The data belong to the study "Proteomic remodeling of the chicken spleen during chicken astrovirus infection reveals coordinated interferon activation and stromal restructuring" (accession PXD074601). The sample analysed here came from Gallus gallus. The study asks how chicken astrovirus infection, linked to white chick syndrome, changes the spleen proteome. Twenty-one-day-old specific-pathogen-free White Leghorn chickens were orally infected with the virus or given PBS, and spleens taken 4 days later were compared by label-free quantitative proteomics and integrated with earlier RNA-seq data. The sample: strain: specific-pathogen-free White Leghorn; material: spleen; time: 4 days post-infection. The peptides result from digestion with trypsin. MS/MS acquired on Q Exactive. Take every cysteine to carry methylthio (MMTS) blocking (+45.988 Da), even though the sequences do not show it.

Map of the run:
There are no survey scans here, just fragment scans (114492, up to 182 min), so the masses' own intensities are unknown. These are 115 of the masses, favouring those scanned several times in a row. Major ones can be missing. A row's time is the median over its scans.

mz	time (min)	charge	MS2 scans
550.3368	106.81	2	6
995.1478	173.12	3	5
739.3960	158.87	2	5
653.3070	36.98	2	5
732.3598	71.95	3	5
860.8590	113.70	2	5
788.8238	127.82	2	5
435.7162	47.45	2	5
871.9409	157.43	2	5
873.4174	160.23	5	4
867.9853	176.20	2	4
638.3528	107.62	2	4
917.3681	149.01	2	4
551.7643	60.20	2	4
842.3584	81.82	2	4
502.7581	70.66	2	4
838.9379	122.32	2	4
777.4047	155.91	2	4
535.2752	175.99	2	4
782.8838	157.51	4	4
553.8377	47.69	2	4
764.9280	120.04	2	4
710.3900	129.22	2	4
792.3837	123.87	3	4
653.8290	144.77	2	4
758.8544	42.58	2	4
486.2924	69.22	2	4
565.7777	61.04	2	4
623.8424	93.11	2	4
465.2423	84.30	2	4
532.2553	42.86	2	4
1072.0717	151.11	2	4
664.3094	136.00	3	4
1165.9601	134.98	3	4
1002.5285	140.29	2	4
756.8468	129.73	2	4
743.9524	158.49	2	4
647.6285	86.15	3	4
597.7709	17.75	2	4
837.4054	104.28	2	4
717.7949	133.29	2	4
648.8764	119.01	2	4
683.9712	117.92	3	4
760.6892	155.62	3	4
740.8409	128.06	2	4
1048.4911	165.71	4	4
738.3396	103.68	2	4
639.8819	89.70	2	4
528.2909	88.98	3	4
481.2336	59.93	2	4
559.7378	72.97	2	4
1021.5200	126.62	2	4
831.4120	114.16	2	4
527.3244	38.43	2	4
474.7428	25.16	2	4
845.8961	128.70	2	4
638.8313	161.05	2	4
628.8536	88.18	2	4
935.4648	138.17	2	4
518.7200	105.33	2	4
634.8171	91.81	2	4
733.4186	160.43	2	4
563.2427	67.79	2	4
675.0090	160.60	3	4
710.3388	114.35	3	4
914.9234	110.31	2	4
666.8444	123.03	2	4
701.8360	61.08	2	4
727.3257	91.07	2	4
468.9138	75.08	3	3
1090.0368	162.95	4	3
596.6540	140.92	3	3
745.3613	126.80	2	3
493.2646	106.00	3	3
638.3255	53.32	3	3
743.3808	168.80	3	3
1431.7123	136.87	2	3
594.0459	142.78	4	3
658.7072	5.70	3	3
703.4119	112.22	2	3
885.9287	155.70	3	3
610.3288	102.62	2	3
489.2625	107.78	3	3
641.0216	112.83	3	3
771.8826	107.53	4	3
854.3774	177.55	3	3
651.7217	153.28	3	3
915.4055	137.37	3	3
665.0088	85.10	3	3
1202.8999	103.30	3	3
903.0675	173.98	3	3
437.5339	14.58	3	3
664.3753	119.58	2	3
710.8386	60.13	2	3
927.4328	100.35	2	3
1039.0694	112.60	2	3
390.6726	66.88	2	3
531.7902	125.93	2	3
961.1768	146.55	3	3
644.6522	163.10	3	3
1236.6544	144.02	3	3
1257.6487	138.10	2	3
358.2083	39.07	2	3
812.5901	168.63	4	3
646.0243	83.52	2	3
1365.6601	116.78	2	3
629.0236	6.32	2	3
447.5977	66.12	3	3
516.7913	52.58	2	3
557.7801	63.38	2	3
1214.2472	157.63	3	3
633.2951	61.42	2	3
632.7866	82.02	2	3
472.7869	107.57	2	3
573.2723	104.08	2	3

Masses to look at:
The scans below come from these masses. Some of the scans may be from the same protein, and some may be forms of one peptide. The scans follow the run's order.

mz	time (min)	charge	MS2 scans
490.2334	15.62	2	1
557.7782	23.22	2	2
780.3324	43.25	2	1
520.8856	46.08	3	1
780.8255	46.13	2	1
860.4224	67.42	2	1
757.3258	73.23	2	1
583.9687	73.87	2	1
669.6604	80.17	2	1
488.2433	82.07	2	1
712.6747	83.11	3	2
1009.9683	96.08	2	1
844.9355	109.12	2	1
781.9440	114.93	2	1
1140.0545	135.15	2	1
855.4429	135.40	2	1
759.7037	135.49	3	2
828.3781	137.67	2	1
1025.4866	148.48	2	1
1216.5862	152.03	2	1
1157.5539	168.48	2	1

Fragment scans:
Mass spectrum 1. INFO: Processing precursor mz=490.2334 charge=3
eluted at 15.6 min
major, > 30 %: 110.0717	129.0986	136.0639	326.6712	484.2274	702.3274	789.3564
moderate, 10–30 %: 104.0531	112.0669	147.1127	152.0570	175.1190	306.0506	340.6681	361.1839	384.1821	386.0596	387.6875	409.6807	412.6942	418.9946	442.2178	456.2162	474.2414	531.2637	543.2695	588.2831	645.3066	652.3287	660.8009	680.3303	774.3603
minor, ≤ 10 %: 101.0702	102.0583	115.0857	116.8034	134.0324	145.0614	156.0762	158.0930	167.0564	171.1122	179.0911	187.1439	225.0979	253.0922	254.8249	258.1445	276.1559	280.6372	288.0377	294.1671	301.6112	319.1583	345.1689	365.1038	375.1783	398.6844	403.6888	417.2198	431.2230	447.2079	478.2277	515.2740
Sequence: MGRPTHSGGGGGGGAGR
Probability correct: 99%
Source protein: Transformer-2 protein homolog alpha (RCJMB04_4g4, Q5ZLY6)
Fragment annotation: 104.05: immonium M | 110.07: immonium H | 145.06: internal-SG | 158.09: y1-NH3 | 175.12: y1 | 225.10: internal-HS | 340.67: b6^2+ | 345.17: b3 | 375.18: b7-H2O^2+ | 384.18: b7^2+ | 403.69: b8-H2O^2+ | 412.69: b8^2+ | 417.22: y5 | 442.22: b4 | 474.24: y6 | 484.23: prec-H2O^3+ | 515.27: a5 | 531.26: y7 | 543.27: b5 | 588.28: y8 | 645.31: y9 | 680.33: b6 | 702.33: y10 | 789.36: y11

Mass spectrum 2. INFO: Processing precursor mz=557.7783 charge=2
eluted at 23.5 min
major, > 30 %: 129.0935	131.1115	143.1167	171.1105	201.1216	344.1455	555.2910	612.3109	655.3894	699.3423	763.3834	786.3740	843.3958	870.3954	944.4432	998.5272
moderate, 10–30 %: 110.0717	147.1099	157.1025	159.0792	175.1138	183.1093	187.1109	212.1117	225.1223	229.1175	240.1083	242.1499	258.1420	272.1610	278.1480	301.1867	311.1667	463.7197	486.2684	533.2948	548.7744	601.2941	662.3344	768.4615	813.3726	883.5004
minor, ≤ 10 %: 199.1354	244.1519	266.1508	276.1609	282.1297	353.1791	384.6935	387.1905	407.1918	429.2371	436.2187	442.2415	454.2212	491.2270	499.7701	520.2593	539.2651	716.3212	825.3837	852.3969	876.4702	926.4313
Sequence: GLTGSSGP[+15.9949]P[+15.9949]GPR
Probability correct: 65%
Source protein: Collagen alpha-1(XII) chain (COL12A1, P13944), if the peptide is right
Fragment annotation: 143.12: a2 | 171.11: b2 | 272.16: b3 | 442.24: y4 | 463.72: y10-H2O^2+ | 520.26: y11-H2O^2+ | 548.77: prec-H2O^2+ | 555.29: y5 | 612.31: y6 | 699.34: y7 | 926.43: y10-H2O | 944.44: y10

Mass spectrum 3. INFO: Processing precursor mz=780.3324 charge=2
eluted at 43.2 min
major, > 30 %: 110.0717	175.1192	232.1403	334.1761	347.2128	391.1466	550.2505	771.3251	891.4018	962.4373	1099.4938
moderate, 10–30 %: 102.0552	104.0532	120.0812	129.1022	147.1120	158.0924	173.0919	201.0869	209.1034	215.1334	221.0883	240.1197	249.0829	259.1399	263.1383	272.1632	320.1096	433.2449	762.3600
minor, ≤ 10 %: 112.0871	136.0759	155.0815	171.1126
Sequence: EAMEHANGMELDGR
Probability correct: 90%
Source protein: Transformer-2 protein homolog alpha (RCJMB04_4g4, Q5ZLY6)
Fragment annotation: 102.06: a1 | 104.05: immonium M | 110.07: immonium H | 112.09: immonium R-NH3 | 158.09: y1-NH3 | 173.09: a2 | 175.12: y1 | 201.09: b2 | 209.10: internal-HA | 232.14: y2 | 550.25: y10^2+ | 771.33: prec-H2O^2+ | 891.40: y8 | 962.44: y9 | 1099.49: y10

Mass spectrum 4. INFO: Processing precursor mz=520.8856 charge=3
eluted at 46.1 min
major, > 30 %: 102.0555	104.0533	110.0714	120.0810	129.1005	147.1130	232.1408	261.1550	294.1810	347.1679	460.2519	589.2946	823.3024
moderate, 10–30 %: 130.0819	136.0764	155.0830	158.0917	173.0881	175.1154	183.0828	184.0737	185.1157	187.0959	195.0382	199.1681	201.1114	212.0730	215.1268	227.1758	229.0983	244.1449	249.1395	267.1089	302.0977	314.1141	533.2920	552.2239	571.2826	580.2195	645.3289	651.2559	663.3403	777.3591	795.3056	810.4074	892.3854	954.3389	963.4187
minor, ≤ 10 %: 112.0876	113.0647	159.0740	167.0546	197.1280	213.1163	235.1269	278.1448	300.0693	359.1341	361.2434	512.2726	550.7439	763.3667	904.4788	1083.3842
Relative to scan 3, this peptide measures about 0.98 Da heavier. Recurring here: scan 3's y2. Moved by the same mass, divided by the ion's charge: scan 3's y8 to 892.39, y9 to 963.42, y10^2+ to 550.74.
Sequence: EAMEHAN[+0.9840]GMELDGR
Probability correct: 99%
Source protein: Transformer-2 protein homolog alpha (RCJMB04_4g4, Q5ZLY6)
Fragment annotation: 102.06: a1 | 104.05: immonium M | 110.07: immonium H | 112.09: immonium R-NH3 | 158.09: y1-NH3 | 232.14: y2 | 267.11: internal-EH | 314.11: b3-H2O | 347.17: y3 | 460.25: y4 | 550.74: y10^2+ | 571.28: y5-H2O | 580.22: b5-H2O | 589.29: y5 | 651.26: b6-H2O | 777.36: y7 | 823.30: b8-H2O | 892.39: y8 | 954.34: b9-H2O | 963.42: y9 | 1083.38: b10-H2O

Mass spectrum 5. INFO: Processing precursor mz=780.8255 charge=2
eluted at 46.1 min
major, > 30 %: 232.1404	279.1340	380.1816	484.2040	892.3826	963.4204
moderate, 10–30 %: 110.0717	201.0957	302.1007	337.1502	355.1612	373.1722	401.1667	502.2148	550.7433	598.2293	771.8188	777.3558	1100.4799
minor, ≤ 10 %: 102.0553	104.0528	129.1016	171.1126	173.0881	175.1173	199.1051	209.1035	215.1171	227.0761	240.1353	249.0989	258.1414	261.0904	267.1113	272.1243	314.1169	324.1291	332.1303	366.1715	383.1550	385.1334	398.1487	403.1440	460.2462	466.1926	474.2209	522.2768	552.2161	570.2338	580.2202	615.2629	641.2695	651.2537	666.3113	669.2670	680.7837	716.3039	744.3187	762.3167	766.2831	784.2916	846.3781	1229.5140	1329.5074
Same neutral mass as scan 4, at another charge and at about the same time. The peaks in common include scan 4's y2, y4, y7, y8, y9 and y10^2+.
Sequence: EAMEHAN[+0.9840]GMELDGR
Probability correct: 99%
Source protein: Transformer-2 protein homolog alpha (RCJMB04_4g4, Q5ZLY6)
Fragment annotation: 102.06: a1 | 104.05: immonium M | 110.07: immonium H | 175.12: y1 | 209.10: internal-HA | 232.14: y2 | 249.10: internal-EH-H2O | 261.09: internal-ME | 267.11: internal-EH | 314.12: b3-H2O | 324.13: internal-HAN[+0.9840] | 332.13: b3 | 398.15: internal-MEH | 460.25: y4 | 550.74: y10^2+ | 570.23: a5 | 580.22: b5-H2O | 598.23: b5 | 615.26: y11^2+ | 641.27: a6 | 651.25: b6-H2O | 669.27: b6 | 680.78: y12^2+ | 716.30: y13^2+ | 766.28: b7-H2O | 771.82: prec-H2O^2+ | 777.36: y7 | 784.29: b7 | 892.38: y8 | 963.42: y9 | 1100.48: y10 | 1229.51: y11 | 1329.51: b12

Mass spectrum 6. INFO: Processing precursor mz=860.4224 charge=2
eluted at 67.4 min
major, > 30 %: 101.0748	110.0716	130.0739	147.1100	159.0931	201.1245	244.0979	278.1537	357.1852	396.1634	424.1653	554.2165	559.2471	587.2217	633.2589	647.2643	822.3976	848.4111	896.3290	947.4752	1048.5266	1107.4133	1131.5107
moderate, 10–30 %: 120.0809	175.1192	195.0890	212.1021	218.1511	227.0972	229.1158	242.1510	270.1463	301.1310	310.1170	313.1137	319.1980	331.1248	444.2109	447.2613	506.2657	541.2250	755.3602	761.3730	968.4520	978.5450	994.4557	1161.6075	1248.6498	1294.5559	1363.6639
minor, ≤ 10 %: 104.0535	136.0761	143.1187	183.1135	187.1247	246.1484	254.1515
Sequence: DIQDSLTVSNEAQTAK
Probability correct: 99%
Source protein: F-actin-capping protein subunit alpha-2 (CAPZA2, P28497)
Fragment annotation: 147.11: y1 | 201.12: a2 | 218.15: y2 | 229.12: b2 | 313.11: internal-QDS-H2O | 319.20: y3 | 331.12: internal-QDS | 444.21: internal-IQDS | 447.26: y4 | 541.23: b5-H2O | 755.36: b7-H2O | 761.37: y7 | 848.41: y8 | 947.48: y9 | 1048.53: y10 | 1161.61: y11 | 1248.65: y12 | 1363.66: y13

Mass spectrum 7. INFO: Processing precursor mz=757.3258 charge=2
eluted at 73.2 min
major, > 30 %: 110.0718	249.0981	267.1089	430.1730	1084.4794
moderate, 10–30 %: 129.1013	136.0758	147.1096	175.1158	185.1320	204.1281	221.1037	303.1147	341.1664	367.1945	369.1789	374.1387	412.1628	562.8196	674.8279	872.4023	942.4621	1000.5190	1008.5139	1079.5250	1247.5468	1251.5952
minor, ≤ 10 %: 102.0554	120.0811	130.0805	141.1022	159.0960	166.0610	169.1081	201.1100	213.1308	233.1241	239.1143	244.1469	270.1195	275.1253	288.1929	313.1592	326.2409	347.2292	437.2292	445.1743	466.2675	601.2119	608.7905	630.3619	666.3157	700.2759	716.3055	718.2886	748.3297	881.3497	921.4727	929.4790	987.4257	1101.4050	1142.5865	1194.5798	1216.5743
Sequence: EHYPN[+0.9840]GVCTVYGK
Probability correct: 98%
Source protein: F-actin-capping protein subunit alpha-2 (CAPZA2, P28497)
Fragment annotation: 102.06: a1 | 110.07: immonium H | 129.10: y1-H2O | 136.08: immonium Y | 239.11: a2 | 249.10: b2-H2O | 267.11: b2 | 367.19: y3 | 369.18: internal-PN[+0.9840]GV | 412.16: b3-H2O | 430.17: b3 | 466.27: y4 | 716.31: y6 | 748.33: prec-H2O^2+ | 872.40: y8 | 987.43: y9 | 1084.48: y10 | 1247.55: y11

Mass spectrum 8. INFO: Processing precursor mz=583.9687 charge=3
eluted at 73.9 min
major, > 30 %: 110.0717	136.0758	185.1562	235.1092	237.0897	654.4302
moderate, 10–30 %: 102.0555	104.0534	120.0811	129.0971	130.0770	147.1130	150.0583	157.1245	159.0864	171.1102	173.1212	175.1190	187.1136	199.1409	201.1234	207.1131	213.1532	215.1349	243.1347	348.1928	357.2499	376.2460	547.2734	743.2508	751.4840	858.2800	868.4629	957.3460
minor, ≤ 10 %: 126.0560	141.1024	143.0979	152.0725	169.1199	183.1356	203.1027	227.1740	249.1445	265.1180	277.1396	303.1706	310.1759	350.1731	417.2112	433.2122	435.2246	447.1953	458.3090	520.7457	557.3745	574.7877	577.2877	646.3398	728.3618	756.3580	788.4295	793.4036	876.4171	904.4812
Sequence: QYHEEPNTPPVLGLR
Probability correct: 75%
Source protein: dipeptidase E (LOC424109, A0A8V0ZLS7), if the peptide is right
Fragment annotation: 102.06: immonium E | 110.07: immonium H | 136.08: immonium Y | 175.12: y1 | 376.25: y7^2+ | 458.31: y4 | 557.37: y5 | 654.43: y6 | 751.48: y7

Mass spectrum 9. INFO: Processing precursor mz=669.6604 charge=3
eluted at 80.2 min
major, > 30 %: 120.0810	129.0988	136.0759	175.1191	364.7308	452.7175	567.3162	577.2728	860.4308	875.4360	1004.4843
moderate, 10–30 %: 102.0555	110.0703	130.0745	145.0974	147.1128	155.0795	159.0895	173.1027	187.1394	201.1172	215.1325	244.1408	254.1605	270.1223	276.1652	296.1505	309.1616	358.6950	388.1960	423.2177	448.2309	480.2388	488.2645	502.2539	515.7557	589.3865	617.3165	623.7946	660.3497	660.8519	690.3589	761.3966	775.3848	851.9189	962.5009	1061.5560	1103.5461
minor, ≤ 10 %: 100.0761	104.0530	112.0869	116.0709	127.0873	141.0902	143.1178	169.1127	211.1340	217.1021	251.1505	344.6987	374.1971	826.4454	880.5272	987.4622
Sequence: ATDPRPHEVENAIESWR
Probability correct: 99%
Source protein: F-actin-capping protein subunit alpha-2 (CAPZA2, P28497)
Fragment annotation: 102.06: immonium E | 110.07: immonium H | 112.09: immonium R-NH3 | 145.10: a2 | 155.08: b2-H2O | 159.09: immonium W | 175.12: y1 | 254.16: internal-PR | 388.20: b7^2+ | 448.23: y3 | 452.72: b8^2+ | 502.25: b9^2+ | 577.27: y4 | 617.32: internal-PRPHE | 623.79: b11^2+ | 690.36: y5 | 761.40: y6 | 775.38: b7 | 851.92: y14-NH3^2+ | 860.43: y14^2+ | 875.44: y7 | 987.46: y8-NH3 | 1004.48: y8 | 1103.55: y9

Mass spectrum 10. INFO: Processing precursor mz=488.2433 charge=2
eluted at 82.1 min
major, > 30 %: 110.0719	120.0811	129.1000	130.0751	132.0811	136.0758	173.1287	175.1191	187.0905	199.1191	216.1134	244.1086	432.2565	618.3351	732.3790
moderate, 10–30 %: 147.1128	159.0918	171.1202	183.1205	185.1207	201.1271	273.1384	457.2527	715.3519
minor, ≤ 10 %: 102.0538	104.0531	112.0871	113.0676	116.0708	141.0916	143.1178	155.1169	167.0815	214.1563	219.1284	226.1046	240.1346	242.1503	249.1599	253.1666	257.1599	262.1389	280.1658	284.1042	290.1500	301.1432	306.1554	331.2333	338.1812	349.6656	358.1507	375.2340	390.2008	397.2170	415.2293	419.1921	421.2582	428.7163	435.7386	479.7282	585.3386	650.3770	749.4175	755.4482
Sequence: GWNWGTVR
Probability correct: 99%
Source protein: FACT complex subunit SSRP1 (SSRP1, Q04678)
Fragment annotation: 112.09: immonium R-NH3 | 159.09: immonium W | 175.12: y1 | 216.11: a2 | 244.11: b2 | 257.16: y2-NH3 | 358.15: b3 | 375.23: y3 | 415.23: y4-NH3 | 432.26: y4 | 479.73: prec-NH3^2+ | 618.34: y5 | 715.35: y6-NH3 | 732.38: y6

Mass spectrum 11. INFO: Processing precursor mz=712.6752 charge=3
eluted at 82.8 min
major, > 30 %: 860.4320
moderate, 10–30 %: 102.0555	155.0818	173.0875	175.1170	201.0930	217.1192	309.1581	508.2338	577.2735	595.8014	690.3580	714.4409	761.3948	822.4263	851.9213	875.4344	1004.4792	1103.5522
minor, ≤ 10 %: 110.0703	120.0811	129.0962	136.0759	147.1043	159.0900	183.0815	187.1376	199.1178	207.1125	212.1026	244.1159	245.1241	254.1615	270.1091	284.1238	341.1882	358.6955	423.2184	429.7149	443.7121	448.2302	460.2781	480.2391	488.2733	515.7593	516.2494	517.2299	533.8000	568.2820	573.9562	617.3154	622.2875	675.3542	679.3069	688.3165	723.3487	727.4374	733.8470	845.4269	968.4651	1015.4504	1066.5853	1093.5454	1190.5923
Against scan 9, the neutral mass is about 129.04 Da heavier. Shared peaks include that scan's y3, y4, y5, y6, y7, y8, y9 and y14^2+. Moved by the same mass, divided by the ion's charge: scan 9's b11^2+ to 688.32 (b12^2+ here).
Sequence: EATDPRPHEVENAIESWR
Probability correct: 99%
Source protein: F-actin-capping protein subunit alpha-2 (CAPZA2, P28497)
Fragment annotation: 102.06: a1 | 110.07: immonium H | 159.09: immonium W | 175.12: y1 | 254.16: internal-PR | 284.12: b3-H2O | 443.71: b8-H2O^2+ | 448.23: y3 | 488.27: internal-PRPH | 508.23: b9-H2O^2+ | 577.27: y4 | 617.32: internal-PRPHE | 622.29: b11-H2O^2+ | 679.31: b12-H2O^2+ | 688.32: b12^2+ | 690.36: y5 | 733.85: y12^2+ | 761.39: y6 | 851.92: y14-NH3^2+ | 860.43: y14^2+ | 875.43: y7 | 968.47: y16^2+ | 1004.48: y8 | 1015.45: b9-H2O | 1103.55: y9

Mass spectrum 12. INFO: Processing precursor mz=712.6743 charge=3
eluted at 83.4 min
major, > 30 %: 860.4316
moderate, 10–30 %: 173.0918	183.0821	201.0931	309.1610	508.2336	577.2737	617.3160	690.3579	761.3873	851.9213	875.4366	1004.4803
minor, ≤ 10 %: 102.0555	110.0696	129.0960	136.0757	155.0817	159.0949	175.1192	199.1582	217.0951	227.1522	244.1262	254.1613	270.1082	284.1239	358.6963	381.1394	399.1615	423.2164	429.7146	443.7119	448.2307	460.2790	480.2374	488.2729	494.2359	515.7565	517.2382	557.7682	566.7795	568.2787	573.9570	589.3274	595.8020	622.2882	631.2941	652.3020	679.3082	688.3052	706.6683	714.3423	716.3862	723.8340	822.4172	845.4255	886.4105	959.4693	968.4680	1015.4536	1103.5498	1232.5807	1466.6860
The same precursor as scan 11. The peaks in common include that scan's y4, y5, y6, y7, y8, y9, y14^2+ and y16^2+.
Sequence: EATDPRPHEVENAIESWR
Probability correct: 99%
Source protein: F-actin-capping protein subunit alpha-2 (CAPZA2, P28497)
Fragment annotation: 102.06: a1 | 110.07: immonium H | 173.09: a2 | 175.12: y1 | 254.16: internal-PR | 284.12: b3-H2O | 443.71: b8-H2O^2+ | 448.23: y3 | 488.27: internal-PRPH | 494.24: y8-NH3^2+ | 508.23: b9-H2O^2+ | 517.24: b9^2+ | 557.77: b10-H2O^2+ | 577.27: y4 | 617.32: internal-PRPHE | 622.29: b11-H2O^2+ | 631.29: b11^2+ | 652.30: b6-H2O | 679.31: b12-H2O^2+ | 690.36: y5 | 706.67: prec-H2O^3+ | 716.39: internal-PRPHEV | 723.83: b13^2+ | 761.39: y6 | 851.92: y14-NH3^2+ | 860.43: y14^2+ | 875.44: y7 | 886.41: b8-H2O | 959.47: y16-H2O^2+ | 968.47: y16^2+ | 1004.48: y8 | 1015.45: b9-H2O | 1103.55: y9 | 1232.58: y10

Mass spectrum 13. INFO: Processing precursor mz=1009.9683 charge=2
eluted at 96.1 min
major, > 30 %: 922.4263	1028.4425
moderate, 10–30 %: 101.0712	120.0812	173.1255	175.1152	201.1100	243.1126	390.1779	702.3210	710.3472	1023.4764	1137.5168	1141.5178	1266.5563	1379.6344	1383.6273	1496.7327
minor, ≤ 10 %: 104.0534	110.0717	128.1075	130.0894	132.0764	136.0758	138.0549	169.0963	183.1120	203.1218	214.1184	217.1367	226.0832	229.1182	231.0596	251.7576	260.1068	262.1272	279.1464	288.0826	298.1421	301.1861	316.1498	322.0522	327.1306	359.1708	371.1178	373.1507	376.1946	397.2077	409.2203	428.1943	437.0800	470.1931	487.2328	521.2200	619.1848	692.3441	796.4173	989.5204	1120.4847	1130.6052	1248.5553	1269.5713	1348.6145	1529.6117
Sequence: FNQMLNQIPNDYYSNR picked at isotope +2
Probability correct: 99%
Source protein: Collagen alpha-1(XII) chain (COL12A1, P13944)
Fragment annotation: 101.07: immonium Q | 104.05: immonium M | 120.08: immonium F | 136.08: immonium Y | 260.11: internal-QM | 327.13: internal-PND | 359.17: y3-NH3 | 373.15: b3-NH3 | 376.19: y3 | 390.18: b3 | 487.23: internal-NQML | 521.22: b4 | 702.32: y5 | 1028.44: y8 | 1141.52: y9 | 1383.63: y11

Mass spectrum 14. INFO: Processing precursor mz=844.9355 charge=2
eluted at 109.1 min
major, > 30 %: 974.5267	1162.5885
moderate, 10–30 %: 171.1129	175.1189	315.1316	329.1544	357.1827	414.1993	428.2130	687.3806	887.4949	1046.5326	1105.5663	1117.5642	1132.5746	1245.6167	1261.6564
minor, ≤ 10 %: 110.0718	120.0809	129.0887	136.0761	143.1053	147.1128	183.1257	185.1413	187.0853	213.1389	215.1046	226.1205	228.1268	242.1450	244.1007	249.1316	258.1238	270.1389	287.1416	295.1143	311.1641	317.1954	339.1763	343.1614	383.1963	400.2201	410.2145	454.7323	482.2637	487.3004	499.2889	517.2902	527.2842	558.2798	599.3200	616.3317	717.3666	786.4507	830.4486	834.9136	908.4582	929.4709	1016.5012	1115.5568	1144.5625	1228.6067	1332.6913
Sequence: VDNIQASELAEGVWR picked at isotope +2
Probability correct: 90%
Source protein: FACT complex subunit SSRP1 (SSRP1, Q04678)
Fragment annotation: 175.12: y1 | 215.10: b2 | 517.29: y4 | 717.37: y6 | 830.45: y7 | 834.91: prec-H2O^2+ | 1046.53: y9 | 1117.56: y10 | 1228.61: y11-NH3 | 1245.62: y11

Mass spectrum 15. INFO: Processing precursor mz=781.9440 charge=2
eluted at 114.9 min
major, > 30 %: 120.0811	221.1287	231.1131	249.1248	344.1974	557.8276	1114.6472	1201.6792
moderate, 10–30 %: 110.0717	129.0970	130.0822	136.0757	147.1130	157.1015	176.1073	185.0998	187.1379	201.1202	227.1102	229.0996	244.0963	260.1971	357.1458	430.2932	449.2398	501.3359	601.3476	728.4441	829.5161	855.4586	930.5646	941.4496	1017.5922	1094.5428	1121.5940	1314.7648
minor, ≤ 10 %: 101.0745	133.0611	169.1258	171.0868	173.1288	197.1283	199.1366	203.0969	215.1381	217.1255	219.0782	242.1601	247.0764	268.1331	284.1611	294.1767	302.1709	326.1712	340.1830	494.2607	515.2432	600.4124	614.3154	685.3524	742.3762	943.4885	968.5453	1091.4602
Sequence: FTISPSTTQVAGILK
Probability correct: 99%
Source protein: F-actin-capping protein subunit alpha-2 (CAPZA2, P28497)
Fragment annotation: 120.08: immonium F | 147.11: y1 | 197.13: internal-TI-H2O | 215.14: internal-TI | 221.13: a2 | 231.11: b2-H2O | 249.12: b2 | 260.20: y2 | 284.16: internal-TIS-H2O | 302.17: internal-TIS | 344.20: b3-H2O | 449.24: b4 | 501.34: y5 | 515.24: internal-PSTTQ | 557.83: y11^2+ | 600.41: y6 | 601.35: y12^2+ | 614.32: internal-PSTTQV | 829.52: y8 | 930.56: y9 | 1017.59: y10 | 1114.65: y11 | 1201.68: y12 | 1314.76: y13

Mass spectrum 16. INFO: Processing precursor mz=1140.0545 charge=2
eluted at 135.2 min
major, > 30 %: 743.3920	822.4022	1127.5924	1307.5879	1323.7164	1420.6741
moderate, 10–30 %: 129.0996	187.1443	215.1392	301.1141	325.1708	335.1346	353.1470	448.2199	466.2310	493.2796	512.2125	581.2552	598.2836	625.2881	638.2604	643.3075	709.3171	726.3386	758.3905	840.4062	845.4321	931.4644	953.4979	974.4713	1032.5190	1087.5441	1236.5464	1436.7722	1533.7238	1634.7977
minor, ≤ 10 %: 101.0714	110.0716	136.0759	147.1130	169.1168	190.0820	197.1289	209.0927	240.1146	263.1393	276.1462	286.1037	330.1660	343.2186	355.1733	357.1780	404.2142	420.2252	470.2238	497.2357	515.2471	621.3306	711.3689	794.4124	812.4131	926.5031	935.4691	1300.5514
Sequence: TIDGQQTIIACIESHQFQAK picked at isotope +2
Probability correct: 99%
Source protein: F-actin-capping protein subunit alpha-2 (CAPZA2, P28497)
Fragment annotation: 101.07: immonium Q | 110.07: immonium H | 147.11: y1 | 187.14: a2 | 197.13: b2-H2O | 215.14: b2 | 301.11: internal-DGQ | 330.17: b3 | 493.28: y4 | 497.24: b5-H2O | 515.25: b5 | 621.33: y5 | 625.29: b6-H2O | 643.31: b6 | 726.34: b7-H2O | 758.39: y6 | 840.41: b8-NH3 | 845.43: y7 | 953.50: b9-NH3 | 974.47: y8 | 1087.54: y9 | 1236.55: y10 | 1307.59: y11 | 1420.67: y12 | 1634.80: y14

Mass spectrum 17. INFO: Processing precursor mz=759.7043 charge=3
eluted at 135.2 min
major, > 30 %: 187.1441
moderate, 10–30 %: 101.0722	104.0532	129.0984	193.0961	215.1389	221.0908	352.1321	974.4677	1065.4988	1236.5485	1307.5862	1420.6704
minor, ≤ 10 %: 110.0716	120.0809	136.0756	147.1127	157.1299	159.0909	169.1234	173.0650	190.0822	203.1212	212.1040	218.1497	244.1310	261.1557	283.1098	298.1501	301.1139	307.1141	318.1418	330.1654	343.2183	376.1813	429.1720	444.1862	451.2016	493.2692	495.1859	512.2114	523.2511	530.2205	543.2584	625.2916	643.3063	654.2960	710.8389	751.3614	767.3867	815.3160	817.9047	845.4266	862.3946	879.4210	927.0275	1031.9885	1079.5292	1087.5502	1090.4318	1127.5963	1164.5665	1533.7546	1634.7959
Sequence: TIDGQQTIIACIESHQFQAK
Probability correct: 99%
Source protein: F-actin-capping protein subunit alpha-2 (CAPZA2, P28497)
Fragment annotation: 101.07: immonium Q | 110.07: immonium H | 120.08: immonium F | 147.11: y1 | 187.14: a2 | 215.14: b2 | 218.15: y2 | 301.11: internal-DGQ | 330.17: b3 | 429.17: internal-DGQQ | 625.29: b6-H2O | 643.31: b6 | 654.30: y11^2+ | 710.84: y12^2+ | 767.39: y13^2+ | 817.90: y14^2+ | 845.43: y7 | 974.47: y8 | 1031.99: y18^2+ | 1079.53: y19-H2O^2+ | 1087.55: y9 | 1236.55: y10 | 1307.59: y11 | 1420.67: y12 | 1533.75: y13 | 1634.80: y14
Likely co-fragmented peptide: GYMVWQEVFDNK/2 at m/z 758.35, with 221.09: b2 | 261.16: y2 | 352.13: b3 | 376.18: y3 | 451.20: b4 | 523.25: y4 | 751.36: y6 | 879.42: y7 | 1065.50: y8 | 1164.57: y9

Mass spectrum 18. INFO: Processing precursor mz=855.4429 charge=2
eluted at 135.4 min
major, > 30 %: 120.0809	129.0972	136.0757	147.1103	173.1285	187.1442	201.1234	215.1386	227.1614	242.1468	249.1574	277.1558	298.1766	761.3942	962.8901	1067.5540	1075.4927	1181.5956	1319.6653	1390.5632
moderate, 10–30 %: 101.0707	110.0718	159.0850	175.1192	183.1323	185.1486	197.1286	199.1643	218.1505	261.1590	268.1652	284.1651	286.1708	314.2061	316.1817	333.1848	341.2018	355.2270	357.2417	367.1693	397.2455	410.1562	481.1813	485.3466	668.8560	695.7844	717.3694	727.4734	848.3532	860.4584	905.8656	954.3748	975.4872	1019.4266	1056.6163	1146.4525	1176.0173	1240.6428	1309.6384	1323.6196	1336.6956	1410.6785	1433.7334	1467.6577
Sequence: IYIDCSEILEKPIK
Probability correct: 90%
Source protein: Collagen alpha-1(XII) chain (COL12A1, P13944)
Fragment annotation: 136.08: immonium Y | 147.11: y1 | 249.16: a2 | 277.16: b2 | 485.35: y4 | 717.37: y12^2+ | 727.47: y6 | 1056.62: y9 | 1433.73: y12

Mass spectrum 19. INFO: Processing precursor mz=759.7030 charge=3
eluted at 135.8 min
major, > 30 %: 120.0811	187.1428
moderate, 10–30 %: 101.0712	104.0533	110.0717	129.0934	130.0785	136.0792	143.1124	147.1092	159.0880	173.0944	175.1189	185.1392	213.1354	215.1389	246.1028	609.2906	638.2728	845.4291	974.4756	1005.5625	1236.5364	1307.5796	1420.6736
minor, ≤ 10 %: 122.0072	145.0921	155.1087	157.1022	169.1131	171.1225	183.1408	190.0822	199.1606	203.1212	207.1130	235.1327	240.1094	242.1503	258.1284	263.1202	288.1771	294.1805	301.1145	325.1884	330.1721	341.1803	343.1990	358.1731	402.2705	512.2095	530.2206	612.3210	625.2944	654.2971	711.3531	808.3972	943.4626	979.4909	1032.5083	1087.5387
The same precursor as scan 17. Shared peaks include scan 17's b3, y7, y8, y9, y10, y11, y11^2+ and y12.
Sequence: TIDGQQTIIACIESHQFQAK
Probability correct: 90%
Source protein: F-actin-capping protein subunit alpha-2 (CAPZA2, P28497)
Fragment annotation: 101.07: immonium Q | 110.07: immonium H | 120.08: immonium F | 187.14: a2 | 215.14: b2 | 301.11: internal-DGQ | 325.19: internal-QTI-H2O | 330.17: b3 | 343.20: internal-QTI | 358.17: internal-QQT | 625.29: b6-H2O | 654.30: y11^2+ | 845.43: y7 | 974.48: y8 | 1087.54: y9 | 1236.54: y10 | 1307.58: y11 | 1420.67: y12

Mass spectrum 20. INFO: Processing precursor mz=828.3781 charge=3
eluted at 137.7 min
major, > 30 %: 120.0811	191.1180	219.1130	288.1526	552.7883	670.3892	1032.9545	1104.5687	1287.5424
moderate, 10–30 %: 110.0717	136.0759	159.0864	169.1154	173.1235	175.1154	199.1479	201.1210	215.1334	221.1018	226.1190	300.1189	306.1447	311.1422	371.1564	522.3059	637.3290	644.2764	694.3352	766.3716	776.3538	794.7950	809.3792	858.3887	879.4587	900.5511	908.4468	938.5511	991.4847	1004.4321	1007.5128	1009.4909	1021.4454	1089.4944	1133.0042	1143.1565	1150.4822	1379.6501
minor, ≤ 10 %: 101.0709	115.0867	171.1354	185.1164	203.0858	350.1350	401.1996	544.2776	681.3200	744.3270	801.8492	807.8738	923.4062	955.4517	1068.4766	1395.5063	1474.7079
Sequence: FASLGYELDSIHESCDPVEAVR
Probability correct: 99%
Source protein: dipeptidase E (LOC424109, A0A8V0ZLS7)
Fragment annotation: 110.07: immonium H | 120.08: immonium F | 136.08: immonium Y | 191.12: a2 | 201.12: internal-SL | 219.11: b2 | 306.14: b3 | 350.14: internal-GYE | 644.28: y11^2+ | 670.39: y6 | 744.33: y13^2+ | 801.85: y14^2+ | 858.39: y15^2+ | 1004.43: y17^2+ | 1021.45: y9 | 1032.95: y18^2+ | 1089.49: y19^2+ | 1133.00: y20^2+ | 1150.48: y10 | 1287.54: y11

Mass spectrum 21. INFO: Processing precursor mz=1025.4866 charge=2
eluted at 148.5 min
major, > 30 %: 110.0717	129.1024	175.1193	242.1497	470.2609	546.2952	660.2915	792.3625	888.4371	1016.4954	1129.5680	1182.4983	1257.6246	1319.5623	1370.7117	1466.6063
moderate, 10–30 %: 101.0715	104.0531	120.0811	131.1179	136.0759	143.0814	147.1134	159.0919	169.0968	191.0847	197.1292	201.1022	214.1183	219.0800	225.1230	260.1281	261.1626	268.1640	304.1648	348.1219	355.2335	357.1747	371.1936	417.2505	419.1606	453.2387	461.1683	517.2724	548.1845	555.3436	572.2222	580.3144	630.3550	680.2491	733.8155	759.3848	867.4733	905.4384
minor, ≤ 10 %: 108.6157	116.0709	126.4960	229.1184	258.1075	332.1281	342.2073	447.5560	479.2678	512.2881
Sequence: no confident match

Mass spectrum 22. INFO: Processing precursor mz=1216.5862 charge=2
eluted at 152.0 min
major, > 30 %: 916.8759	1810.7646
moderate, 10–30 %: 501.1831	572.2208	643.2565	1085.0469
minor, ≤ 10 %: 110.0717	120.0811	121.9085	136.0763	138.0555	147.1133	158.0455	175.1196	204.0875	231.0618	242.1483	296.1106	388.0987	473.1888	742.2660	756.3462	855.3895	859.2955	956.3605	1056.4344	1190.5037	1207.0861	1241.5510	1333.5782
Sequence: no confident match

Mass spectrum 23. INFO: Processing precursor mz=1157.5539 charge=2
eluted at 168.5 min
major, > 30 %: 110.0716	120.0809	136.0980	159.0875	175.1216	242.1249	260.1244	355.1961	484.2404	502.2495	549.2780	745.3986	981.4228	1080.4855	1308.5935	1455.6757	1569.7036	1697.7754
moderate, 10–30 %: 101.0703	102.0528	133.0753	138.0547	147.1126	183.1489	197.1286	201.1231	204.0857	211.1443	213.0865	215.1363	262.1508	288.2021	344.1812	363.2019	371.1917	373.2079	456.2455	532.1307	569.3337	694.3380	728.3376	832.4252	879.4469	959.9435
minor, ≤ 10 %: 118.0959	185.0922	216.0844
Sequence: SATLEIQNFDIVCSPVWTSR picked at isotope +2
Probability correct: 99%
Source protein: Collagen alpha-1(XII) chain (COL12A1, P13944)
Fragment annotation: 101.07: immonium Q | 120.08: immonium F | 175.12: y1 | 185.09: internal-SP | 197.13: internal-PV | 260.12: b3 | 262.15: y2 | 344.18: internal-TLE | 355.20: b4-H2O | 363.20: y3 | 371.19: internal-EIQ | 373.21: b4 | 484.24: b5-H2O | 502.25: b5 | 549.28: y4 | 728.34: y12^2+ | 745.40: y6 | 832.43: y7 | 981.42: y8 | 1080.49: y9 | 1308.59: y11 | 1455.68: y12 | 1569.70: y13 | 1697.78: y14

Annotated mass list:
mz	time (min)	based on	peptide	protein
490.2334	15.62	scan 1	MGRPTHSGGGGGGGAGR	Transformer-2 protein homolog alpha (Q5ZLY6)
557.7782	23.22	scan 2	GLTGSSGP[+15.9949]P[+15.9949]GPR (uncertain)	COL12A1, if the peptide is right
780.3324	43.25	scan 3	EAMEHANGMELDGR	Transformer-2 protein homolog alpha (Q5ZLY6)
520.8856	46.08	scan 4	EAMEHAN[+0.9840]GMELDGR	Transformer-2 protein homolog alpha (Q5ZLY6)
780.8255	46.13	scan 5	EAMEHAN[+0.9840]GMELDGR	Transformer-2 protein homolog alpha (Q5ZLY6)
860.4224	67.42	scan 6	DIQDSLTVSNEAQTAK	CAPZA2
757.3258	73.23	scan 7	EHYPN[+0.9840]GVCTVYGK	CAPZA2
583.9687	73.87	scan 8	QYHEEPNTPPVLGLR (uncertain)	dipeptidase E (A0A8V0ZLS7), if the peptide is right
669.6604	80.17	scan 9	ATDPRPHEVENAIESWR	CAPZA2
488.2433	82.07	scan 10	GWNWGTVR	SSRP1
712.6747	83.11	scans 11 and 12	EATDPRPHEVENAIESWR	CAPZA2
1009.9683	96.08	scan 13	FNQMLNQIPNDYYSNR picked at isotope +2	COL12A1
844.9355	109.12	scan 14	VDNIQASELAEGVWR picked at isotope +2	SSRP1
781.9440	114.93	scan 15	FTISPSTTQVAGILK	CAPZA2
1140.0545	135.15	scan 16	TIDGQQTIIACIESHQFQAK picked at isotope +2	CAPZA2
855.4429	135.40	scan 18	IYIDCSEILEKPIK	COL12A1
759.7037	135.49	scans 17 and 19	TIDGQQTIIACIESHQFQAK	CAPZA2
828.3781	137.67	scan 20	FASLGYELDSIHESCDPVEAVR	dipeptidase E (A0A8V0ZLS7)
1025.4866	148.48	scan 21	no label	-
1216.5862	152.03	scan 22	no label	-
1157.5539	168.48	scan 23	SATLEIQNFDIVCSPVWTSR picked at isotope +2	COL12A1

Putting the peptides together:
- Scans 1, 3, 4 and 5: 2 peptides of Transformer-2 protein homolog alpha (RCJMB04_4g4, Q5ZLY6). These scans cover residues 177-190 and 211-227 of its 277 residues.
- Scans 6, 7, 9, 11, 12, 15, 16, 17 and 19: 6 peptides of F-actin-capping protein subunit alpha-2 (CAPZA2, P28497). These scans cover residues 104-121, 134-166, 179-193 and 211-226 of its 286 residues.
- Scans 10 and 14: 2 peptides of FACT complex subunit SSRP1 (SSRP1, Q04678). These scans cover residues 40-54 and 106-113 of its 706 residues.
- Scans 13, 18 and 23: 3 peptides of Collagen alpha-1(XII) chain (COL12A1, P13944). These scans cover residues 2666-2679, 2702-2721 and 2927-2942 of its 3124 residues. Scan 2 may belong here too.